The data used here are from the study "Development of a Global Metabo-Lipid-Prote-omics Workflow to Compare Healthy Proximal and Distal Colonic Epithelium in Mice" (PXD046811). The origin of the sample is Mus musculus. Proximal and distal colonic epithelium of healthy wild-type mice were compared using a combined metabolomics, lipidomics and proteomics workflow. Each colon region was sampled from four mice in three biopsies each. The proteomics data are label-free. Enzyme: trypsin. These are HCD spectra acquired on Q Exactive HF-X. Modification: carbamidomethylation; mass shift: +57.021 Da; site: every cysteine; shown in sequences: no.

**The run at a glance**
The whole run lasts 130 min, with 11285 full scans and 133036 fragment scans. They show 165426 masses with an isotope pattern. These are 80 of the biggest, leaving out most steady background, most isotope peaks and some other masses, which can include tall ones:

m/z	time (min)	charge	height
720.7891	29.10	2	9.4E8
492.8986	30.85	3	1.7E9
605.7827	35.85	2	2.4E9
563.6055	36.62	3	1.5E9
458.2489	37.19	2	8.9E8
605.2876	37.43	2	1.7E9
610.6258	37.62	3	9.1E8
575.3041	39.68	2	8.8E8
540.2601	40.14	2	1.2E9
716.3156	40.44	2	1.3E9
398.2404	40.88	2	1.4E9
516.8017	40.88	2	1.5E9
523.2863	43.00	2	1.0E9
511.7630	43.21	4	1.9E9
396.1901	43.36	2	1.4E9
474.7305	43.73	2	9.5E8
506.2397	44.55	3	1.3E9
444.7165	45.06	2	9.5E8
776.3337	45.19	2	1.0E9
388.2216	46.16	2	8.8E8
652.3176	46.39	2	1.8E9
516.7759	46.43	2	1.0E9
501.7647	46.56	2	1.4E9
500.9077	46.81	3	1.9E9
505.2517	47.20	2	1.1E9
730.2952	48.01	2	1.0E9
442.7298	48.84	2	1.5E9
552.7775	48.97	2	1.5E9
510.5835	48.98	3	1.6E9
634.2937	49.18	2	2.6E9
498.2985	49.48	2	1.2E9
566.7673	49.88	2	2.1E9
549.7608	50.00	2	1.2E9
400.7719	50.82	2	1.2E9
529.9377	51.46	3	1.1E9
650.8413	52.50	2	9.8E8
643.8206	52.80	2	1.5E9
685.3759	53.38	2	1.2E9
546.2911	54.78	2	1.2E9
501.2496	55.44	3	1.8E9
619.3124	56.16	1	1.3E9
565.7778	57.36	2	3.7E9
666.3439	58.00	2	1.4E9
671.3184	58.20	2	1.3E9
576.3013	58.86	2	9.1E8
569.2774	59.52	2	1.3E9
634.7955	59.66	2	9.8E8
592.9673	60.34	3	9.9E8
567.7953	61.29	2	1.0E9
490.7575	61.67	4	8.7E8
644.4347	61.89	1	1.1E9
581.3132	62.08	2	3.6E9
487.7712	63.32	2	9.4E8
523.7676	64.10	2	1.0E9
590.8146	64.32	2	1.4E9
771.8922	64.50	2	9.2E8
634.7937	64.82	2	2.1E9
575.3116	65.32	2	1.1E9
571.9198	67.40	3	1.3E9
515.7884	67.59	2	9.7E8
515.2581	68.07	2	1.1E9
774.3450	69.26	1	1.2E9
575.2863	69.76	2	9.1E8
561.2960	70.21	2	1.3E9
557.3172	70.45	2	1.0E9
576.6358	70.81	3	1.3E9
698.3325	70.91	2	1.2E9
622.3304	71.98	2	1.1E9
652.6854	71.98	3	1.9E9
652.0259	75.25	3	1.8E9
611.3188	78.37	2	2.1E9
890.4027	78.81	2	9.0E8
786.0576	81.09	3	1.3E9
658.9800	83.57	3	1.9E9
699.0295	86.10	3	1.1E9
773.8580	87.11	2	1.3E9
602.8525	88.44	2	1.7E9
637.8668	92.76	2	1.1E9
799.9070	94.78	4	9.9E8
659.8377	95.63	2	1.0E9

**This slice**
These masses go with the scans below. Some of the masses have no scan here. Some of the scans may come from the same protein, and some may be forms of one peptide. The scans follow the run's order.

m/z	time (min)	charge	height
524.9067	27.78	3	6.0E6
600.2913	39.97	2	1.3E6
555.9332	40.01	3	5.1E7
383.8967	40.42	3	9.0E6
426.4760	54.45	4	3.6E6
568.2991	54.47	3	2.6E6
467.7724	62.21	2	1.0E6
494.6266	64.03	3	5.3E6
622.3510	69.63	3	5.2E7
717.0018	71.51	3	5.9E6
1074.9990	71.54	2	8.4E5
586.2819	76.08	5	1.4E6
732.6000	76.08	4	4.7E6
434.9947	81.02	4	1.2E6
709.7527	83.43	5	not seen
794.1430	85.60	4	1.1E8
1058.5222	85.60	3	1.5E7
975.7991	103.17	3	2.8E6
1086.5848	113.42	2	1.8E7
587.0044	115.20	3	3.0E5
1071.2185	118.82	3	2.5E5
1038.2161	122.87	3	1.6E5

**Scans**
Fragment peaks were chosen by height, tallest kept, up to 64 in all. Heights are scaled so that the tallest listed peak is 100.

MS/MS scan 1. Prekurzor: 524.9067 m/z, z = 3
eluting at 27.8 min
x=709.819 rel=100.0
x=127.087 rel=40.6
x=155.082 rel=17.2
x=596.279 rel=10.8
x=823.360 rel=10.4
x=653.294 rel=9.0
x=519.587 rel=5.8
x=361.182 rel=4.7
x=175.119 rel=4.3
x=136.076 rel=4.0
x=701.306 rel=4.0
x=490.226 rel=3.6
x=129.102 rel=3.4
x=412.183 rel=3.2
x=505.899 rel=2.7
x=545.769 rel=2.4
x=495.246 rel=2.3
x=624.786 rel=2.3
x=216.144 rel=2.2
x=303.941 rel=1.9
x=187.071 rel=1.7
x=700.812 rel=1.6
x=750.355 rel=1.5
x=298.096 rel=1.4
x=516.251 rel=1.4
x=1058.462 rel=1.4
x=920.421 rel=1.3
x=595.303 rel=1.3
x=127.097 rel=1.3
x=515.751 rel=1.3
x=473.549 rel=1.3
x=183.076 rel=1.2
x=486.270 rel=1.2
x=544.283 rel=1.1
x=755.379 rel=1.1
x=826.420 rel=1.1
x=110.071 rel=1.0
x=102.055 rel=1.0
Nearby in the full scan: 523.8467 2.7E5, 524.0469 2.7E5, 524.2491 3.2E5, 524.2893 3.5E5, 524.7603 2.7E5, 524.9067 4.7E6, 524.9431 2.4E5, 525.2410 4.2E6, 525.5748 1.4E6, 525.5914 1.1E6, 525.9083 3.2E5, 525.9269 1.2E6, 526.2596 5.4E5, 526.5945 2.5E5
Call: GPP(+15.99)GPRGDP(+15.99)GYEGER (moderate, 70%)
Protein: Collagen alpha-1(VI) chain (Col6a1, Q04857), if the peptide is right
Assigned peaks: 102.055 Imm-E | 127.087 a2 | 136.076 Imm-Y | 155.082 b2 | 175.119 y1 | 187.071 internal EG | 361.182 y3 | 412.183 y7++ | 473.549 y13+++ | 490.226 y4 | 505.899 y14+++ | 596.279 internal P(+15.99)GPRGD | 624.786 y11++ | 653.294 y5 | 700.812 y13-H2O++ | 701.306 y13-NH3++ | 709.819 y13++ | 750.355 b8 | 823.360 y7 | 920.421 b10

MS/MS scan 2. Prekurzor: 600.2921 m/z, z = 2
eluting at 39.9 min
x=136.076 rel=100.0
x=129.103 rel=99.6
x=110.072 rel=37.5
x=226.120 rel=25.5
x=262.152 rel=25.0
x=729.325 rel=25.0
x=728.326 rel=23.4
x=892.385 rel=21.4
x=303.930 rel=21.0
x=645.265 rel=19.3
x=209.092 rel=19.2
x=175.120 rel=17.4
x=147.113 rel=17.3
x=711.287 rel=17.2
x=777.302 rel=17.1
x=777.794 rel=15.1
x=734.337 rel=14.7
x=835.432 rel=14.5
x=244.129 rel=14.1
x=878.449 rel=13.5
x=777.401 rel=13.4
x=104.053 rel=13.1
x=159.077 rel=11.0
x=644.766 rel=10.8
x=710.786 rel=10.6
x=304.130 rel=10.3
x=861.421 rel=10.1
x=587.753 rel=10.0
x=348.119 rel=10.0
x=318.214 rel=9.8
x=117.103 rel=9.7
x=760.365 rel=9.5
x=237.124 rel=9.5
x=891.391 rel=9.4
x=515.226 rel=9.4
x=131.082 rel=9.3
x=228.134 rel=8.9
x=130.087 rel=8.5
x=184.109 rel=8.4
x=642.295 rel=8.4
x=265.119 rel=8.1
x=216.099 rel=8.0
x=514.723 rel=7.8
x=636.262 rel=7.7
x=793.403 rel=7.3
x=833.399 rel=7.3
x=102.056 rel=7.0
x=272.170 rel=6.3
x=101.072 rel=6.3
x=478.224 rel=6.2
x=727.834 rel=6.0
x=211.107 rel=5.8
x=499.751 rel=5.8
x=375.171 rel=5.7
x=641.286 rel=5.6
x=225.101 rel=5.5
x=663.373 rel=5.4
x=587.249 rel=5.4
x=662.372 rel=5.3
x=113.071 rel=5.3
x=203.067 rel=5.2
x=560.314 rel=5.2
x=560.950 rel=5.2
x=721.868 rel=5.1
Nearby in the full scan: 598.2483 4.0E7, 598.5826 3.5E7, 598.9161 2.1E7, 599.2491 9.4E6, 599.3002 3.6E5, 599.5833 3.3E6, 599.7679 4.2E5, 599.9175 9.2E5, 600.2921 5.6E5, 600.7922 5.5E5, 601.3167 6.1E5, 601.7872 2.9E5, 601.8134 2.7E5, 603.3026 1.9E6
Call: GTYTDCAIK(+43.01)K (moderate, 75%)
Protein: Collagen alpha-1(VI) chain (Col6a1, Q04857), if the peptide is right
Assigned peaks: 129.103 y1-H2O | 130.087 y1-NH3 | 131.082 a2 | 136.076 Imm-Y | 147.113 y1 | 159.077 b2 | 304.130 b3-H2O | 318.214 y2 | 662.372 y5 | 760.365 y6-NH3 | 777.401 y6 | 861.421 y7-NH3 | 878.449 y7

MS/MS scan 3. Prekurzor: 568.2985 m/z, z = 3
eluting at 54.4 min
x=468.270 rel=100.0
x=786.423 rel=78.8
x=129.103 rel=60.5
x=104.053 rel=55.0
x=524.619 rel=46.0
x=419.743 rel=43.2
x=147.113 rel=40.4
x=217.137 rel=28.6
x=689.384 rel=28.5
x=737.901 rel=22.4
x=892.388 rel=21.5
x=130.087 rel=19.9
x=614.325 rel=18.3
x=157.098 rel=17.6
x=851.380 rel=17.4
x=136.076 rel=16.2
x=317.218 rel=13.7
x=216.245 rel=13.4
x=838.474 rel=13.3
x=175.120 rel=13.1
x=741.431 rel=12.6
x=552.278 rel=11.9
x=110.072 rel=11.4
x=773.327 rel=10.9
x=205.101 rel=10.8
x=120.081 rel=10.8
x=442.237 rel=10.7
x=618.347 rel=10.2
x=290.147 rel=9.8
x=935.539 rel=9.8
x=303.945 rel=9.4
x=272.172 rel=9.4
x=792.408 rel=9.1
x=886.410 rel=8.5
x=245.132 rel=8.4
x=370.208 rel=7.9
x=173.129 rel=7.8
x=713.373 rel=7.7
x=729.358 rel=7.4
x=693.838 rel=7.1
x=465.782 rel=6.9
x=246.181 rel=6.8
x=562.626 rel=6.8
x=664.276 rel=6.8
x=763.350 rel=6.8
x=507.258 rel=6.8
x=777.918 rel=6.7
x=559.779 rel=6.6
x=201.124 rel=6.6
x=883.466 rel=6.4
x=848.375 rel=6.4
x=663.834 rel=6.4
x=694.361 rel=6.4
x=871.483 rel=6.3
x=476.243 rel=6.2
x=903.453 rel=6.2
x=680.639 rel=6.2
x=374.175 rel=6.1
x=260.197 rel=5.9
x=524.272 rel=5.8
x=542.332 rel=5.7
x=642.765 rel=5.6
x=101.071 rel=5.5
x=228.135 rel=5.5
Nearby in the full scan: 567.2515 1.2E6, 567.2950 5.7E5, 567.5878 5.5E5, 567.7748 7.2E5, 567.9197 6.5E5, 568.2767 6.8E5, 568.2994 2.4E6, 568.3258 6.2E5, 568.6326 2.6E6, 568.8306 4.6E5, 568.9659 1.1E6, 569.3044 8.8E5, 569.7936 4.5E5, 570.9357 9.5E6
Call: MPSGRDELKASVDAVK (very strong, 99%)
Protein: Collagen alpha-1(VI) chain (Col6a1, Q04857)
Assigned peaks: 104.053 Imm-M | 129.103 y1-H2O | 130.087 y1-NH3 | 147.113 y1 | 246.181 y2 | 317.218 y3 | 465.782 y9++ | 524.619 y15+++ | 562.626 parent-NH3+++ | 618.347 y6 | 689.384 y7 | 693.838 b13++ | 729.358 b14++ | 737.901 y14++ | 773.327 b7 | 777.918 y15-NH3++ | 786.423 y15++ | 886.410 b8

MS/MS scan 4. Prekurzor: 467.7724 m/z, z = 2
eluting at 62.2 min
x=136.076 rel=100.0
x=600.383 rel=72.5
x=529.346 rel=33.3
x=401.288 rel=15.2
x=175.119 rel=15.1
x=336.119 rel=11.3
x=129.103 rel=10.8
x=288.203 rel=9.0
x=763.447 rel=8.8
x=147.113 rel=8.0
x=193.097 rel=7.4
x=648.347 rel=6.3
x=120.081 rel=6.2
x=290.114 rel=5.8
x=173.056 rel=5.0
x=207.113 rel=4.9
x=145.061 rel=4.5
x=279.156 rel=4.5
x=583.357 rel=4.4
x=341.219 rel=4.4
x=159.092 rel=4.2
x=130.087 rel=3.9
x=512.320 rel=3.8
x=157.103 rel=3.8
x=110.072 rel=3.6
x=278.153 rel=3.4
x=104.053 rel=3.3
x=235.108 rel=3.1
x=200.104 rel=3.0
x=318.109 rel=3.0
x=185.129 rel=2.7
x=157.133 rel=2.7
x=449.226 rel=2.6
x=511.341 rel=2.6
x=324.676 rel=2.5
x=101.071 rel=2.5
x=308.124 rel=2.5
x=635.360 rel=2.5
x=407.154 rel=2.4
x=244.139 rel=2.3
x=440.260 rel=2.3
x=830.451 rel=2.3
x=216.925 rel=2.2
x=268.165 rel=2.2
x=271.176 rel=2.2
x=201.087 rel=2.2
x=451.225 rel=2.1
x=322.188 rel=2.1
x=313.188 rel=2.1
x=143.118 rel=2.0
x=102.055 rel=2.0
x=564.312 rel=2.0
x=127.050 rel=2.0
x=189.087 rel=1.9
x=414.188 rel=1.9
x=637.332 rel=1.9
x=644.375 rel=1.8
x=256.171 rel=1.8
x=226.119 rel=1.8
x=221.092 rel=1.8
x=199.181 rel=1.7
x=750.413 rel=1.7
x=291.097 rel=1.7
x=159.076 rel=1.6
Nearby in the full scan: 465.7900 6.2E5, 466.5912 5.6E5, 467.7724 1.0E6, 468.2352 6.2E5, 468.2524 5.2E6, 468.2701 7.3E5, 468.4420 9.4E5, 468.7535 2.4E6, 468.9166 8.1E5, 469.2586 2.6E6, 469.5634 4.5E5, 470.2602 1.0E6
Call: LAIQFTNK (strong, 90%)
Protein: FAST kinase domain-containing protein 5, mitochondrial (Fastkd5, Q7TMV3)
Assigned peaks: 101.071 Imm-Q | 120.081 Imm-F | 129.103 y1-H2O | 130.087 y1-NH3 | 147.113 y1 | 157.133 a2 | 185.129 b2 | 637.332 y5 | 750.413 y6
Probable co-eluting peptide: DGYAQILR (2+, m/z 468.25): 173.056 b2 | 175.119 y1 | 288.203 y2 | 336.119 b3 | 401.288 y3 | 407.154 b4 | 529.346 y4 | 600.383 y5 | 763.447 y6

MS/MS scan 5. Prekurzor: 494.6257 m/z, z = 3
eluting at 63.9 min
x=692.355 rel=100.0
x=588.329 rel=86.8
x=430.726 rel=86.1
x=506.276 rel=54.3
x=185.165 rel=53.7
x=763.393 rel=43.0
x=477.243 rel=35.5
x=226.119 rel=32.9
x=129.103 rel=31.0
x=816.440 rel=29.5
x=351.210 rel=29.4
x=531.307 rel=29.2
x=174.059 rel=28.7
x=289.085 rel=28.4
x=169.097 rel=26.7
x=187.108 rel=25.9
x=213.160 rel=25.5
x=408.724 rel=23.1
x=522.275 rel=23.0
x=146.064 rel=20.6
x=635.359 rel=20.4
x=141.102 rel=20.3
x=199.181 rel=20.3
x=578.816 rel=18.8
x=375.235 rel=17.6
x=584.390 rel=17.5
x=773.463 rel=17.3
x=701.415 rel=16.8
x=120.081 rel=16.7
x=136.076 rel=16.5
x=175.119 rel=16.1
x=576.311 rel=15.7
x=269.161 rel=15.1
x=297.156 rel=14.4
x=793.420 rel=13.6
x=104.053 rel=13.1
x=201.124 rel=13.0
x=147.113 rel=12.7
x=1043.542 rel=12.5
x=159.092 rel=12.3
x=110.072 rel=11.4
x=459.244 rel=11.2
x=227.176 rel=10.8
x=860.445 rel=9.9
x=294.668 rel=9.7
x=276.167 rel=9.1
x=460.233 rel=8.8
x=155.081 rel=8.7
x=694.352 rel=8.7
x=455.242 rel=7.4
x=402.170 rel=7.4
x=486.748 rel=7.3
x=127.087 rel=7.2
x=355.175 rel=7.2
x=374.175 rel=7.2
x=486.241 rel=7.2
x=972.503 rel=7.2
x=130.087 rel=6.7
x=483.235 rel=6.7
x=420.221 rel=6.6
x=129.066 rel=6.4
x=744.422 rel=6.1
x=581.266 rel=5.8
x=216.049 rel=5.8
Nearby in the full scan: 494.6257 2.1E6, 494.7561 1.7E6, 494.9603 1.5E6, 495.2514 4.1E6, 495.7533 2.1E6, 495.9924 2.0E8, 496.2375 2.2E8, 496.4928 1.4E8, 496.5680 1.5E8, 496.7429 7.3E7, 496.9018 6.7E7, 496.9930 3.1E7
Call: LVILANNCPALRK (very strong, 99%)
Protein: Large ribosomal subunit protein eL30 (Rpl30, P62889)
Assigned peaks: 129.103 y1-H2O | 130.087 y1-NH3 | 147.113 y1 | 185.165 a2 | 213.160 b2 | 522.275 y9++ | 578.816 y10++ | 584.390 y5 | 635.359 y11++ | 744.422 y6 | 972.503 y8 | 1043.542 y9
Probable co-eluting peptide: SQIHDIVLVGGSTR (3+, m/z 494.61): 175.119 y1 | 276.167 y2 | 420.221 y4 | 477.243 y5 | 576.311 y6 | 581.266 b5 | 694.352 b6 | 793.420 b7

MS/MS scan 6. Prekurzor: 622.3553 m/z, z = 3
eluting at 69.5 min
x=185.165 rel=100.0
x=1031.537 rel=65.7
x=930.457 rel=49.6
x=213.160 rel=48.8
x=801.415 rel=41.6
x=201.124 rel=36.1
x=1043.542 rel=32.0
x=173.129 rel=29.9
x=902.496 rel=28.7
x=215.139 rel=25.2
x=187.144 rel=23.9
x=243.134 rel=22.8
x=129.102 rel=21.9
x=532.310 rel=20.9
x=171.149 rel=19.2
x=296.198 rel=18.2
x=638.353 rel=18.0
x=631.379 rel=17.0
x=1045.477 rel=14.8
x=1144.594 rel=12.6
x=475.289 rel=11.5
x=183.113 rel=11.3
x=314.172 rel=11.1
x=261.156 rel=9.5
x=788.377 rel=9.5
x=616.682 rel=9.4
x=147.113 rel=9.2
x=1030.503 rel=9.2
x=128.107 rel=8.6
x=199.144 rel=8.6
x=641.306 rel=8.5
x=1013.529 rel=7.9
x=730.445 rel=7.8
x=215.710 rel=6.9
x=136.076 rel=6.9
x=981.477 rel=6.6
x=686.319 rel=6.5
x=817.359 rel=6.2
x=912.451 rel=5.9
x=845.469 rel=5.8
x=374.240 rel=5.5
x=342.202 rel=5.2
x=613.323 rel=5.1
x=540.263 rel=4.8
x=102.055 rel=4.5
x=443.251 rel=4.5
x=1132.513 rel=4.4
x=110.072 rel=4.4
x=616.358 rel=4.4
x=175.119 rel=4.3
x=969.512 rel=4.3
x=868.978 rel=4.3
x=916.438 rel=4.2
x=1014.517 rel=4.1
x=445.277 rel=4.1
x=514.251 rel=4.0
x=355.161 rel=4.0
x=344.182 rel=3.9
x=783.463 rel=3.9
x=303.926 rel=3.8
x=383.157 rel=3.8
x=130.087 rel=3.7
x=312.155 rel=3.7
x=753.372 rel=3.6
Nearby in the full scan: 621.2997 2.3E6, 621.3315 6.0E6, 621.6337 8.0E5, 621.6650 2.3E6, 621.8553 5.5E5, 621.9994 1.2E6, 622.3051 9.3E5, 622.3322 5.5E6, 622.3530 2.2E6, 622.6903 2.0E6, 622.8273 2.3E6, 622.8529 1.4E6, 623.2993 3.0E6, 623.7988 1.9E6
Call: KGLEELLIGGSHLKENK (strong, 90%)
Protein: Collagen alpha-1(VI) chain (Col6a1, Q04857)
Assigned peaks: 102.055 Imm-E | 110.072 Imm-H | 129.102 y1-H2O | 130.087 y1-NH3 | 147.113 y1 | 261.156 y2 | 540.263 b5-NH3 | 616.358 parent-H2O+++ | 616.682 parent-NH3+++ | 631.379 y5 | 783.463 b7 | 868.978 y16++ | 969.512 y9
Probable co-eluting peptide: VTIEYYSQLK (2+, m/z 622.33): 201.124 b2 | 443.251 b4 | 475.289 y4 | 638.353 y5 | 801.415 y6 | 930.457 y7 | 1043.542 y8 | 1144.594 y9

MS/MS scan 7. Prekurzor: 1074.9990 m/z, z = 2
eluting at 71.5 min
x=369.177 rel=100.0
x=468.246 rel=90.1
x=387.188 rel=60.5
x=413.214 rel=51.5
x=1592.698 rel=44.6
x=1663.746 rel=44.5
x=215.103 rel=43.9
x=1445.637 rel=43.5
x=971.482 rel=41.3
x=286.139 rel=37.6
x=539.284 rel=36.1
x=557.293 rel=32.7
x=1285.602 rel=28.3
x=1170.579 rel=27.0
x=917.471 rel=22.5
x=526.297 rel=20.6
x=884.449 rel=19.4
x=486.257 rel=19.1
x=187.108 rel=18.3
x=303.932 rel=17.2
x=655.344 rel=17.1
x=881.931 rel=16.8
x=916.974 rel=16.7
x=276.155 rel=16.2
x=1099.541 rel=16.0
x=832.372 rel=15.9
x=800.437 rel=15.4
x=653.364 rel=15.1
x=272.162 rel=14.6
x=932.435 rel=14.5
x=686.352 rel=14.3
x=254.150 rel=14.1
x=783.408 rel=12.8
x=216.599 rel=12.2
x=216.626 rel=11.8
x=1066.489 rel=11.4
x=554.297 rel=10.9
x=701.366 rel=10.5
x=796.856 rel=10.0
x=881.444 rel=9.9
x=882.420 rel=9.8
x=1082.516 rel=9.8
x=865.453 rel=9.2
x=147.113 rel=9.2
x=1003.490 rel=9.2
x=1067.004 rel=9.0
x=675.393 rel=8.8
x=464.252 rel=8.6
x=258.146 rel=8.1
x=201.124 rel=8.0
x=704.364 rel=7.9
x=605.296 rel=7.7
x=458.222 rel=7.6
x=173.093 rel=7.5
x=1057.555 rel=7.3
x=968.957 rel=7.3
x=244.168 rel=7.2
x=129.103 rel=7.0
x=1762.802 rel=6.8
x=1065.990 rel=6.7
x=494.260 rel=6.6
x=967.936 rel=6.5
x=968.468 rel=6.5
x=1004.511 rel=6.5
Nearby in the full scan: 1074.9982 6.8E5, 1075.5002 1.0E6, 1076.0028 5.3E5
Call: DVATVAFCDAQSTQEIHEK (very strong, 99%)
Protein: C-terminal-binding protein 1 (Ctbp1, O88712)
Assigned peaks: 129.103 y1-H2O | 147.113 y1 | 173.093 internal AT | 187.108 a2 | 201.124 internal TV | 215.103 b2 | 254.150 internal VAT-H2O | 258.146 a3 | 272.162 internal VAT | 276.155 y2 | 286.139 b3 | 369.177 b4-H2O | 387.188 b4 | 413.214 y3 | 468.246 b5-H2O | 486.257 b5 | 526.297 y4 | 539.284 b6-H2O | 557.293 b6 | 655.344 y5 | 686.352 b7-H2O | 704.364 b7 | 783.408 y6 | 796.856 y13++ | 832.372 y14++ | 884.449 y7 | 932.435 y16++ | 971.482 y8 | 1065.990 parent-H2O++ | 1066.489 parent-NH3++ | 1082.516 y9-NH3 | 1099.541 y9 | 1170.579 y10 | 1285.602 y11 | 1445.637 y12 | 1592.698 y13 | 1663.746 y14 | 1762.802 y15

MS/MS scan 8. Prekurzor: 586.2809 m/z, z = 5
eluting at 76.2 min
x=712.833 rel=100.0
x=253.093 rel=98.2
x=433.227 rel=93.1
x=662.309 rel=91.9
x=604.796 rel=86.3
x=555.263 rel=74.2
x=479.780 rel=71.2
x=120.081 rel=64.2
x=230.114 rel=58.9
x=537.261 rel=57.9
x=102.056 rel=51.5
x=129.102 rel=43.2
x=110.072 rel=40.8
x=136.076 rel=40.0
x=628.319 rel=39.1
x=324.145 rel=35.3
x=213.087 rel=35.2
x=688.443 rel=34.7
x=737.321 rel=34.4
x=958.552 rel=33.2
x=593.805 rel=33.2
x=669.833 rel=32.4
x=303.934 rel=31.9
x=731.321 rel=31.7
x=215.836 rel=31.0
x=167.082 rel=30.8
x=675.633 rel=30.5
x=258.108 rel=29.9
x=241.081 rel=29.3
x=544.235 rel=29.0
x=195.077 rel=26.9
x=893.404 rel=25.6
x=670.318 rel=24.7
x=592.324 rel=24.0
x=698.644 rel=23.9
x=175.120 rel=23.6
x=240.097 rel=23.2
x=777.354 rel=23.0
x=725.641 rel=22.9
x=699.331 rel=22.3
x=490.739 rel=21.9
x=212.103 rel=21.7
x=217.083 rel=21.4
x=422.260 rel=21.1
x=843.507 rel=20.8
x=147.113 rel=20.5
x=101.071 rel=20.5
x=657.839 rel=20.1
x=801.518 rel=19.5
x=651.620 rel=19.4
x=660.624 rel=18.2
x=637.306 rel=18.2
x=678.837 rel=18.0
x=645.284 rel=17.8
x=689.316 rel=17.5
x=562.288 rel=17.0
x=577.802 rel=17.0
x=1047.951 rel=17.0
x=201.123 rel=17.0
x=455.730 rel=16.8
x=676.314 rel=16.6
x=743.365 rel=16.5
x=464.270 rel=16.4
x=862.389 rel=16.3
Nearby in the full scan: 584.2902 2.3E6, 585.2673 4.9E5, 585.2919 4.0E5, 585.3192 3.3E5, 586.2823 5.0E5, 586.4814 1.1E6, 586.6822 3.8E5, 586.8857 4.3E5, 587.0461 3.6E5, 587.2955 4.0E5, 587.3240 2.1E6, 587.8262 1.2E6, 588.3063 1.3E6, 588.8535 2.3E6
Call: DHPVIHPNYLSTETDVEDFRQCVR (very strong, 99%)
Protein: Choline dehydrogenase, mitochondrial (Chdh, Q8BJ64)
Assigned peaks: 101.071 Imm-Q | 102.056 Imm-E | 110.072 Imm-H | 120.081 Imm-F | 136.076 Imm-Y | 175.120 y1 | 201.123 internal LS | 212.103 internal PN | 217.083 internal TD | 253.093 b2 | 433.227 y6++ | 455.730 b8++ | 490.739 y7++ | 537.261 b9++ | 555.263 y8++ | 593.805 b10++ | 604.796 y9++ | 628.319 b11-H2O++ | 662.309 y10++ | 678.837 b12-H2O++ | 712.833 y11++ | 743.365 b13-H2O++ | 777.354 y12++ | 862.389 y14-H2O++

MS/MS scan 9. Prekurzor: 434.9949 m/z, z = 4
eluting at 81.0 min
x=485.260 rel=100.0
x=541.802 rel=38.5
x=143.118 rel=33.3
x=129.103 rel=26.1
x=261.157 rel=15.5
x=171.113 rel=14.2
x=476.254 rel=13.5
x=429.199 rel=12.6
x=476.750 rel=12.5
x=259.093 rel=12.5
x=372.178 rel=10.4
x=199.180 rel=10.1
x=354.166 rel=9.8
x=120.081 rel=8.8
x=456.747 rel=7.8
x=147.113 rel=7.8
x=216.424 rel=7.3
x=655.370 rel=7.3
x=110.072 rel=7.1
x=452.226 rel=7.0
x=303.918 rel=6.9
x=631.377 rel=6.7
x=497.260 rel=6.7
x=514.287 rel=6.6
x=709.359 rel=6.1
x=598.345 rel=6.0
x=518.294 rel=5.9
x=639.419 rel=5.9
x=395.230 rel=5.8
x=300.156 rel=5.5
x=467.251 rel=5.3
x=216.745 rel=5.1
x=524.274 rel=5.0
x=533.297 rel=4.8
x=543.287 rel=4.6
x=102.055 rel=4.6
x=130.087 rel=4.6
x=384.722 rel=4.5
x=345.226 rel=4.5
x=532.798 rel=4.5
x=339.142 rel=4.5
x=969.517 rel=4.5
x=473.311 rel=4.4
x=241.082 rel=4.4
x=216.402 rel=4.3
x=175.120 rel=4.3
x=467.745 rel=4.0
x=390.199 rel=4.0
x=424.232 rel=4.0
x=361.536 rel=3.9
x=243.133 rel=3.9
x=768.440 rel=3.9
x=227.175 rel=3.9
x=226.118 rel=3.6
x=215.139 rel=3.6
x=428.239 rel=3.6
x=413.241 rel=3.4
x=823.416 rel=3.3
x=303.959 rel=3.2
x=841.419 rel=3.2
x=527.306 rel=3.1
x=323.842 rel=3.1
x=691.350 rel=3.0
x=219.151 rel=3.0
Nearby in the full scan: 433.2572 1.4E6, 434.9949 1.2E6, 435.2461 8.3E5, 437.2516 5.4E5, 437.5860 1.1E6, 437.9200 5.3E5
Against scan 6, the neutral mass is about 128.09 Da lighter. Recurring here: that scan's y1, y2 and y5. Moved by the same mass: scan 6's b7 to 655.370 (b6 here).
Call: GLEELLIGGSHLKENK (very strong, 99%)
Protein: Collagen alpha-1(VI) chain (Col6a1, Q04857)
Assigned peaks: 102.055 Imm-E | 110.072 Imm-H | 129.103 y1-H2O | 130.087 y1-NH3 | 143.118 a2 | 147.113 y1 | 171.113 b2 | 199.180 internal LL-CO | 215.139 internal LE-CO | 227.175 internal LL | 241.082 internal EE-H2O | 243.133 internal LE | 259.093 internal EE | 261.157 y2 | 300.156 b3 | 323.842 y9+++ | 339.142 internal GGSH | 354.166 internal LEE-H2O | 361.536 y10+++ | 372.178 internal LEE | 384.722 y6++ | 390.199 y3 | 428.239 y7++ | 429.199 b4 | 456.747 y8++ | 476.254 y9-H2O++ | 476.750 y9-NH3++ | 485.260 y9++ | 518.294 y4 | 524.274 b5-H2O | 532.798 y10-H2O++ | 533.297 y10-H2O++ isotope | 541.802 y10++ | 598.345 y11++ | 631.377 y5 | 655.370 b6 | 969.517 b10

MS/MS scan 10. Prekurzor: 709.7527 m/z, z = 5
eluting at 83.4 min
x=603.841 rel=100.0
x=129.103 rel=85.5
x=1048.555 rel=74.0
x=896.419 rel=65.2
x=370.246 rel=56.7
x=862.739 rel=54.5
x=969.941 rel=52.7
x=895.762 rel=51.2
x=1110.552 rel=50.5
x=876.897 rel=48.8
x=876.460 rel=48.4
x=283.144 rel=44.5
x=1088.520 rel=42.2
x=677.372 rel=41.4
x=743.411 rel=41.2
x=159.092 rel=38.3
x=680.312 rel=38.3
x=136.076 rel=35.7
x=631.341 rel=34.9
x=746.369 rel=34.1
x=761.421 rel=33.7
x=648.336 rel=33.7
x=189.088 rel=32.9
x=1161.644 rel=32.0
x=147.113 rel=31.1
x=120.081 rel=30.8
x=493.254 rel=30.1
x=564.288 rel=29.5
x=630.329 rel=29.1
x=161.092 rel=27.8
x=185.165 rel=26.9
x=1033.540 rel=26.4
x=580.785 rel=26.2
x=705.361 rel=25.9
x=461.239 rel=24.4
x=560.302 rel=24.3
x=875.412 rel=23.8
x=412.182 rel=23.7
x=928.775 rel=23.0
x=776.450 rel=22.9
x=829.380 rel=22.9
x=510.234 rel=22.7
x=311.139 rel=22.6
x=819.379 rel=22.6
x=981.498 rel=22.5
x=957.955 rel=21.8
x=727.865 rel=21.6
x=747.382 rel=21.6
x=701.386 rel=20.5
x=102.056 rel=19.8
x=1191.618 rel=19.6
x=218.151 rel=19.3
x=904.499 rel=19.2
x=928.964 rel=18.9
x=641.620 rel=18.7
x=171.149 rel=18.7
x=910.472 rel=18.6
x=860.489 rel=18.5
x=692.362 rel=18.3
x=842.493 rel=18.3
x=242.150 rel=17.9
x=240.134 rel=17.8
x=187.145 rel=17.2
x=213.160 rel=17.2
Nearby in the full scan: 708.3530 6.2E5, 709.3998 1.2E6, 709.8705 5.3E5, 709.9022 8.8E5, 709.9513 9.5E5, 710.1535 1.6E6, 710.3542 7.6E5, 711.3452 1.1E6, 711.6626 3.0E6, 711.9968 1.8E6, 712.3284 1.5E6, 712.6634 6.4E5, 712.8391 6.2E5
Call: ENKYLIVVTDGHPLEGYKEPCGGLEDAVNEAK (strong, 90%)
Protein: Collagen alpha-1(VI) chain (Col6a1, Q04857)
Assigned peaks: 102.056 a1 | 129.103 y1-H2O | 136.076 Imm-Y | 147.113 y1 | 218.151 y2 | 461.239 y4 | 560.302 y5 | 630.329 b5-H2O | 631.341 y6 | 648.336 b5 | 680.312 y13++ | 743.411 b6-H2O | 746.369 y7 | 761.421 b6 | 860.489 b7 | 862.739 y24+++ | 875.412 y8 | 895.762 y25+++ | 928.775 y26+++ | 1088.520 y20++

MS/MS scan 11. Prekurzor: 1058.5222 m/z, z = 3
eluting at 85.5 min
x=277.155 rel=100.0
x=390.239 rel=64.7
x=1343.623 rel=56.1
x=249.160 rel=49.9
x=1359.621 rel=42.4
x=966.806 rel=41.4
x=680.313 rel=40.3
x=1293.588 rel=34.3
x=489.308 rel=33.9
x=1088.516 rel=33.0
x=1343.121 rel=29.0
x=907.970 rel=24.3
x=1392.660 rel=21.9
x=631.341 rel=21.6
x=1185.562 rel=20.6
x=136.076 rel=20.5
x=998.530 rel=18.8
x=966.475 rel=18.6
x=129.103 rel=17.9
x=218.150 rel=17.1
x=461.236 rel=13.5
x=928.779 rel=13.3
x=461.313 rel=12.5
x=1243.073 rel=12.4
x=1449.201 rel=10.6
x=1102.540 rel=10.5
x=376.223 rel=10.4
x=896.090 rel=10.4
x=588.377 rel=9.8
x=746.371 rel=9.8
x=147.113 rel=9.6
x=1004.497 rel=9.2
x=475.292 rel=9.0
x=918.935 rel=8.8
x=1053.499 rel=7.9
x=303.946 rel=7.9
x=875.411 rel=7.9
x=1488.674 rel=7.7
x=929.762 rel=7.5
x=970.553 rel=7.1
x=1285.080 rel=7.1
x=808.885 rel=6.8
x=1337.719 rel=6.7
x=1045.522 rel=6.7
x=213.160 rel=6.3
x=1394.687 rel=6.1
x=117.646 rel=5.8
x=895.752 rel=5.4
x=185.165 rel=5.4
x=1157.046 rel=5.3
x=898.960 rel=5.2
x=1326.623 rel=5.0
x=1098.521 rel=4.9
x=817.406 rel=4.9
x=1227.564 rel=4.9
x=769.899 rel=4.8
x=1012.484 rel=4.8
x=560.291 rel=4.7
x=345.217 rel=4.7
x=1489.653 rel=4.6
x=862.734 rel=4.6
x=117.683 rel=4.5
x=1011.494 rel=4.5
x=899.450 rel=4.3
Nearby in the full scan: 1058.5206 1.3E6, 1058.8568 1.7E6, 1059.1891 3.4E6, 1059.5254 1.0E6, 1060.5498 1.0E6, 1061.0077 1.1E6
Compared with scan 10, the neutral mass is about 371.18 Da lighter. The peaks in common include scan 10's y2, y4, y6, y7, y8, y13++, y20++ and y26+++. Moved by the same mass: scan 10's b5 to 277.155 (b2 here), b6 to 390.239 (b3 here), b7 to 489.308 (b4 here).
Call: YLIVVTDGHPLEGYKEPCGGLEDAVNEAK (very strong, 99%)
Protein: Collagen alpha-1(VI) chain (Col6a1, Q04857)
Assigned peaks: 129.103 y1-H2O | 136.076 Imm-Y | 147.113 y1 | 185.165 internal IV-CO | 213.160 internal IV | 218.150 y2 | 249.160 a2 | 277.155 b2 | 390.239 b3 | 461.236 y4 | 461.313 a4 | 489.308 b4 | 588.377 b5 | 631.341 y6 | 680.313 y13++ | 746.371 y7 | 808.885 y15++ | 875.411 y8 | 898.960 b16-H2O++ | 899.450 b16-NH3++ | 907.970 b16++ | 918.935 y17++ | 928.779 y26+++ | 966.475 y27+++ | 966.806 y27+++ isotope | 998.530 b9 | 1045.522 y10 | 1088.516 y20++ | 1102.540 y11 | 1157.046 y21++ | 1185.562 y22++ | 1243.073 y23++ | 1285.080 y24-NH3++ | 1293.588 y24++ | 1337.719 b12 | 1343.121 y25++ | 1343.623 y25++ isotope | 1359.621 y13 | 1392.660 y26++ | 1449.201 y27++ | 1488.674 y14

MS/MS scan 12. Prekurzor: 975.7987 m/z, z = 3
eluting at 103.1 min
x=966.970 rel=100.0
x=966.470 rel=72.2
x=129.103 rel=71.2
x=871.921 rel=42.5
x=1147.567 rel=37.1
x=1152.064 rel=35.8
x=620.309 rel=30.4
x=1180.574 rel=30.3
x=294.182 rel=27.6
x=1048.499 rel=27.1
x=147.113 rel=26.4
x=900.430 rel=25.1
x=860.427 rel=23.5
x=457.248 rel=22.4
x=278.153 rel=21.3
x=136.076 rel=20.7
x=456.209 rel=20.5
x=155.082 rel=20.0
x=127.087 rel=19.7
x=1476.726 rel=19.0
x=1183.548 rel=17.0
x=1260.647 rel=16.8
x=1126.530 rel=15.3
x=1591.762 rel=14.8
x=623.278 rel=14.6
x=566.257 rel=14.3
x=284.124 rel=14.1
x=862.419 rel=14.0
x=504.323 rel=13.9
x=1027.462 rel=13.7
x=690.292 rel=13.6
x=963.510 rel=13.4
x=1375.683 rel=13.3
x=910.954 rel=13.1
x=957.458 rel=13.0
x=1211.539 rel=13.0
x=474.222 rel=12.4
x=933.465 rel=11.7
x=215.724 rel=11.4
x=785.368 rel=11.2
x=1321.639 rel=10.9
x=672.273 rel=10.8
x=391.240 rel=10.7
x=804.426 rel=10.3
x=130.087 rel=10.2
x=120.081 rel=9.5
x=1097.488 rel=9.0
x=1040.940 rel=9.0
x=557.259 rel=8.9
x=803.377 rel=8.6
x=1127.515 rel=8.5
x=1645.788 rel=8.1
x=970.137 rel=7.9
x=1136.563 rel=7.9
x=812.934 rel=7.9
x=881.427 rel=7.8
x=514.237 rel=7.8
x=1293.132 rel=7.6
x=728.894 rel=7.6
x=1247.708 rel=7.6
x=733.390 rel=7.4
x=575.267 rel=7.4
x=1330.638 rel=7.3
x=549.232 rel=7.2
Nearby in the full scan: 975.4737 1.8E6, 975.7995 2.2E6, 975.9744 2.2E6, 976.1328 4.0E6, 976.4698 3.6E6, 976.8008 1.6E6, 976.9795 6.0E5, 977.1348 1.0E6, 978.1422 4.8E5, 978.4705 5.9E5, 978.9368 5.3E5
Call: GPEGPQGPP(+15.99)GHVGPP(+15.99)GPDECEILDIIMK (moderate, 65%)
Protein: Collagen alpha-1(VI) chain (Col6a1, Q04857), if the peptide is right
Assigned peaks: 127.087 a2 | 129.103 y1-H2O | 130.087 y1-NH3 | 147.113 y1 | 155.082 b2 | 278.153 y2 | 284.124 b3 | 391.240 y3 | 504.323 y4 | 514.237 b11++ | 549.232 b6-NH3 | 566.257 b6 | 623.278 b7 | 871.921 y15++ | 881.427 y25+++ | 900.430 y16++ | 970.137 parent-NH3+++ | 1027.462 b11 | 1040.940 b21++ | 1097.488 b22++ | 1126.530 b12 | 1152.064 y21++ | 1180.574 y22++ | 1183.548 b13 | 1211.539 b24++ | 1293.132 y24++ | 1321.639 y25++ | 1645.788 y14

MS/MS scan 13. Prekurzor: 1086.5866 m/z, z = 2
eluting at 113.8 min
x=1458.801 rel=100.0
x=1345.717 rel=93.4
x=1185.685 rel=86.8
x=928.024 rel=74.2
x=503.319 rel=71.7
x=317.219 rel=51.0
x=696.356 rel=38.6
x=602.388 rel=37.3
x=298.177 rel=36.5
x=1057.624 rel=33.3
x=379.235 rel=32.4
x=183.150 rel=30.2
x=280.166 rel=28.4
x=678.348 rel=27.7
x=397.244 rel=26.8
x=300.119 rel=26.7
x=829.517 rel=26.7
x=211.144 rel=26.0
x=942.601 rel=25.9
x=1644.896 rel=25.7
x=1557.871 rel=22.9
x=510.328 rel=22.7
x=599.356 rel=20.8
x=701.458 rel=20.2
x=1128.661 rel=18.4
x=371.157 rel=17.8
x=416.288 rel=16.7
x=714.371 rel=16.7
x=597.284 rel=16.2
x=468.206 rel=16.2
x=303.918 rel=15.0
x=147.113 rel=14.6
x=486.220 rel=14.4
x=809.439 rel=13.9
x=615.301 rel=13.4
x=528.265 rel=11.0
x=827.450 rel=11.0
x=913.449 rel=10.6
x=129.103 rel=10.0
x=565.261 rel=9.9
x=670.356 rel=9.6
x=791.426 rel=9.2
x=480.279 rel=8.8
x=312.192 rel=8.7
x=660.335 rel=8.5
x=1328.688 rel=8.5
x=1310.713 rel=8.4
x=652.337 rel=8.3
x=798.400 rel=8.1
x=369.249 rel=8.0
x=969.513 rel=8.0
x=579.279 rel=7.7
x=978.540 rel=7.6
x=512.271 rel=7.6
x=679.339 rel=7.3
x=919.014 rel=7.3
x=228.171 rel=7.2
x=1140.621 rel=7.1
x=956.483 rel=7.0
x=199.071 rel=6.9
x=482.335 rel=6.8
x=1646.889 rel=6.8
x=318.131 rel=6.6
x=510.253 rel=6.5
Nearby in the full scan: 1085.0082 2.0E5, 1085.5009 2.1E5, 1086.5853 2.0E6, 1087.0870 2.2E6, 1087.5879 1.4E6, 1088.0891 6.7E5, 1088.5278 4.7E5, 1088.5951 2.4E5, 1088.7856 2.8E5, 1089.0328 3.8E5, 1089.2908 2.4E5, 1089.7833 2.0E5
Call: DTTPLSVLCGADIQVVSVGIK (very strong, 99%)
Protein: Collagen alpha-1(VI) chain (Col6a1, Q04857)
Assigned peaks: 129.103 y1-H2O | 147.113 y1 | 183.150 internal PL-CO | 199.071 b2-H2O | 211.144 internal PL | 280.166 internal PLS-H2O | 298.177 internal PLS | 300.119 b3-H2O | 312.192 internal TPL | 317.219 y3 | 318.131 b3 | 397.244 internal PLSV | 416.288 y4 | 503.319 y5 | 510.253 b5-H2O | 510.328 internal PLSVL | 528.265 b5 | 597.284 b6-H2O | 602.388 y6 | 615.301 b6 | 670.356 internal PLSVLC | 696.356 b7-H2O | 701.458 y7 | 714.371 b7 | 809.439 b8-H2O | 827.450 b8 | 829.517 y8 | 919.014 y18-H2O++ | 928.024 y18++ | 942.601 y9 | 978.540 y19++ | 1057.624 y10 | 1128.661 y11 | 1185.685 y12 | 1328.688 y13-NH3 | 1345.717 y13 | 1458.801 y14 | 1557.871 y15 | 1644.896 y16

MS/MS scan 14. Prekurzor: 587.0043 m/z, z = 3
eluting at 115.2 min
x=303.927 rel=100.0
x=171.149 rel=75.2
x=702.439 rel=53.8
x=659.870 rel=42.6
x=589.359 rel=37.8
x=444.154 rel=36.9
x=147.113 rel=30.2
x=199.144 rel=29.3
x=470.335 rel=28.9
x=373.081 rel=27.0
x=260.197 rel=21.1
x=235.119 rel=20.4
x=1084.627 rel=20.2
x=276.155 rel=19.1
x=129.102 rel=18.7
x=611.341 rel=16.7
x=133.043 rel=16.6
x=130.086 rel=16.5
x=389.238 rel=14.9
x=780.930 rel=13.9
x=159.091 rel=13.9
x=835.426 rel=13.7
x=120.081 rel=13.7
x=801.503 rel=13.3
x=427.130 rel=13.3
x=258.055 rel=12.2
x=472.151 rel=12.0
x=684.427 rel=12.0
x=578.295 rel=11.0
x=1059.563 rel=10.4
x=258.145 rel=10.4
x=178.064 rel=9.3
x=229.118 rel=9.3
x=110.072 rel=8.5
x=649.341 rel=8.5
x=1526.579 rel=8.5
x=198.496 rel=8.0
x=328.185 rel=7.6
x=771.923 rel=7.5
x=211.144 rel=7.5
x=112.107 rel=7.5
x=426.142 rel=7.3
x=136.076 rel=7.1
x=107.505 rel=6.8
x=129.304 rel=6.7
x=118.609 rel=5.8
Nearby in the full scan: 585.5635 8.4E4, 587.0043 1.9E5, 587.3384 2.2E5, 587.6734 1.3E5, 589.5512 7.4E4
Call: VVELPHWEWLPLLK (very strong, 99%)
Protein: FAST kinase domain-containing protein 5, mitochondrial (Fastkd5, Q7TMV3)
Assigned peaks: 110.072 Imm-H | 129.102 y1-H2O | 130.086 y1-NH3 | 147.113 y1 | 159.091 Imm-W | 171.149 a2 | 199.144 b2 | 260.197 y2 | 328.185 b3 | 470.335 y4 | 611.341 y9++ | 659.870 y10++ | 771.923 y12-H2O++ | 780.930 y12++ | 1084.627 y8

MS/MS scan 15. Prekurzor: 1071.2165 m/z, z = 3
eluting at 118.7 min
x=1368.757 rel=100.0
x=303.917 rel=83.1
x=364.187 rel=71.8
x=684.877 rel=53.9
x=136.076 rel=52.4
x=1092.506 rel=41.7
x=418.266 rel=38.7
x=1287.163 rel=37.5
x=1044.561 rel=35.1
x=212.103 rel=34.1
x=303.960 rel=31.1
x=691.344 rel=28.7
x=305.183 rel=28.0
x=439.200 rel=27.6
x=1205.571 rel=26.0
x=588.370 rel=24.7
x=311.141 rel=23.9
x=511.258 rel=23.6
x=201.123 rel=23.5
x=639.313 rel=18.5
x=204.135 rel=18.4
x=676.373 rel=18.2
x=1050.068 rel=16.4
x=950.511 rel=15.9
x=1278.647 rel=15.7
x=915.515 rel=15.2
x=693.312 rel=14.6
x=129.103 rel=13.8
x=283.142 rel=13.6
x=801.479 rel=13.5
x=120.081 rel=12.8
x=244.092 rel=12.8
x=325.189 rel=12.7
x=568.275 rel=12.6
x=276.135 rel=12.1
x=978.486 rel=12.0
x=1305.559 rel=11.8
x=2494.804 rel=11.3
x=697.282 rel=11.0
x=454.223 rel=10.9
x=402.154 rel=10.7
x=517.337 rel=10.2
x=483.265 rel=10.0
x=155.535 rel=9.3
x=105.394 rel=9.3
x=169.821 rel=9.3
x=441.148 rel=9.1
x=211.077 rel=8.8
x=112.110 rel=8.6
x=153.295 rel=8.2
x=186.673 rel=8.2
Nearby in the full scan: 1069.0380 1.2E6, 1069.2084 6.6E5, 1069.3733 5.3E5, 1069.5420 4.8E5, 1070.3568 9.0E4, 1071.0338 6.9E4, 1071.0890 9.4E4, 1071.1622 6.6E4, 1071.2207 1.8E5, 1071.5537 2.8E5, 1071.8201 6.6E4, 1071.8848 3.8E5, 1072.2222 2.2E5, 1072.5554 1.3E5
Call: SIYFQPPSFYVSAQDLPNIENGGVAVLTGK (strong, 90%)
Protein: Apoptosis-inducing factor 1, mitochondrial (Aifm1, Q9Z0X1)
Assigned peaks: 120.081 Imm-F | 129.103 y1-H2O | 136.076 Imm-Y | 201.123 b2 | 204.135 y2 | 212.103 internal PN | 244.092 internal QD | 276.135 internal FQ | 283.142 internal YF-CO | 305.183 y3 | 311.141 internal YF | 325.189 internal LPN | 364.187 b3 | 418.266 y4 | 439.200 internal YFQ | 511.258 b4 | 517.337 y5 | 568.275 internal PNIEN | 588.370 y6 | 639.313 b5 | 676.373 y14-NH3++ | 684.877 y14++ | 691.344 internal PPSFYV | 801.479 y9 | 915.515 y10 | 1044.561 y11 | 1278.647 y25-NH3++ | 1287.163 y25++ | 1368.757 y14

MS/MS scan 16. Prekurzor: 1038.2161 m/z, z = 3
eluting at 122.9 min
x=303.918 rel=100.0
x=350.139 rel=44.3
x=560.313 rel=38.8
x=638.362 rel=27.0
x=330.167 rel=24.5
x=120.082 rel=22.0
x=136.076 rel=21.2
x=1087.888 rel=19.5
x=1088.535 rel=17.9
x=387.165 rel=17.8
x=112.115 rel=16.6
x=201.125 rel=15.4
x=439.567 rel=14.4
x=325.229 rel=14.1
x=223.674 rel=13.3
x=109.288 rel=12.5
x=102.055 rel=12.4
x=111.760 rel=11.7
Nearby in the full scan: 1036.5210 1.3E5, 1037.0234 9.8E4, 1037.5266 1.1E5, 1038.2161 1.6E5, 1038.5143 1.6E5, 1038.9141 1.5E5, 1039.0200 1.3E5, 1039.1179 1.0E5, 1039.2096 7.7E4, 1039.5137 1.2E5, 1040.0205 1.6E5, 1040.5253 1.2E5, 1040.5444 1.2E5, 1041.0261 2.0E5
Call: no reliable match

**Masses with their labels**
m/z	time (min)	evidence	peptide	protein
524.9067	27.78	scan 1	GPP(+15.99)GPRGDP(+15.99)GYEGER (uncertain)	Col6a1, if the peptide is right
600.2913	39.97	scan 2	GTYTDCAIK(+43.01)K (uncertain)	Col6a1, if the peptide is right
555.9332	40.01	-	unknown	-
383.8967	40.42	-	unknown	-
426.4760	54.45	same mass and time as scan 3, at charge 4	MPSGRDELKASVDAVK	Col6a1
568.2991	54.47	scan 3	MPSGRDELKASVDAVK	Col6a1
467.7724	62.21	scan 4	LAIQFTNK	Fastkd5
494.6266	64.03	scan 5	LVILANNCPALRK	Rpl30
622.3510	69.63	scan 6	KGLEELLIGGSHLKENK	Col6a1
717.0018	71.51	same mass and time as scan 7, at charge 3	DVATVAFCDAQSTQEIHEK	Ctbp1
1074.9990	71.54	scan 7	DVATVAFCDAQSTQEIHEK	Ctbp1
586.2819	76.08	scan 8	DHPVIHPNYLSTETDVEDFRQCVR	Chdh
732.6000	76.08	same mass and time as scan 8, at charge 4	DHPVIHPNYLSTETDVEDFRQCVR	Chdh
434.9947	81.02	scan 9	GLEELLIGGSHLKENK	Col6a1
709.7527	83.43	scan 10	ENKYLIVVTDGHPLEGYKEPCGGLEDAVNEAK	Col6a1
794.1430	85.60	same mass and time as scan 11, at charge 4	YLIVVTDGHPLEGYKEPCGGLEDAVNEAK	Col6a1
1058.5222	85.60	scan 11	YLIVVTDGHPLEGYKEPCGGLEDAVNEAK	Col6a1
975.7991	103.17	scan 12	GPEGPQGPP(+15.99)GHVGPP(+15.99)GPDECEILDIIMK (uncertain)	Col6a1, if the peptide is right
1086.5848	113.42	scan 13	DTTPLSVLCGADIQVVSVGIK	Col6a1
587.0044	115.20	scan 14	VVELPHWEWLPLLK	Fastkd5
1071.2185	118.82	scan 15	SIYFQPPSFYVSAQDLPNIENGGVAVLTGK	Aifm1
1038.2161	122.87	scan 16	unknown	-

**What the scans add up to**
- Scans 3, 6, 9, 10, 11 and 13: 6 peptides of Collagen alpha-1(VI) chain (Col6a1, Q04857). These scans cover residues 105-120, 134-179 and 736-756 of its 1025 residues. Scans 1, 2 and 12 may belong here too.
- Scans 4 and 14: 2 peptides of FAST kinase domain-containing protein 5, mitochondrial (Fastkd5, Q7TMV3). These scans cover residues 695-702 and 730-743 of its 762 residues.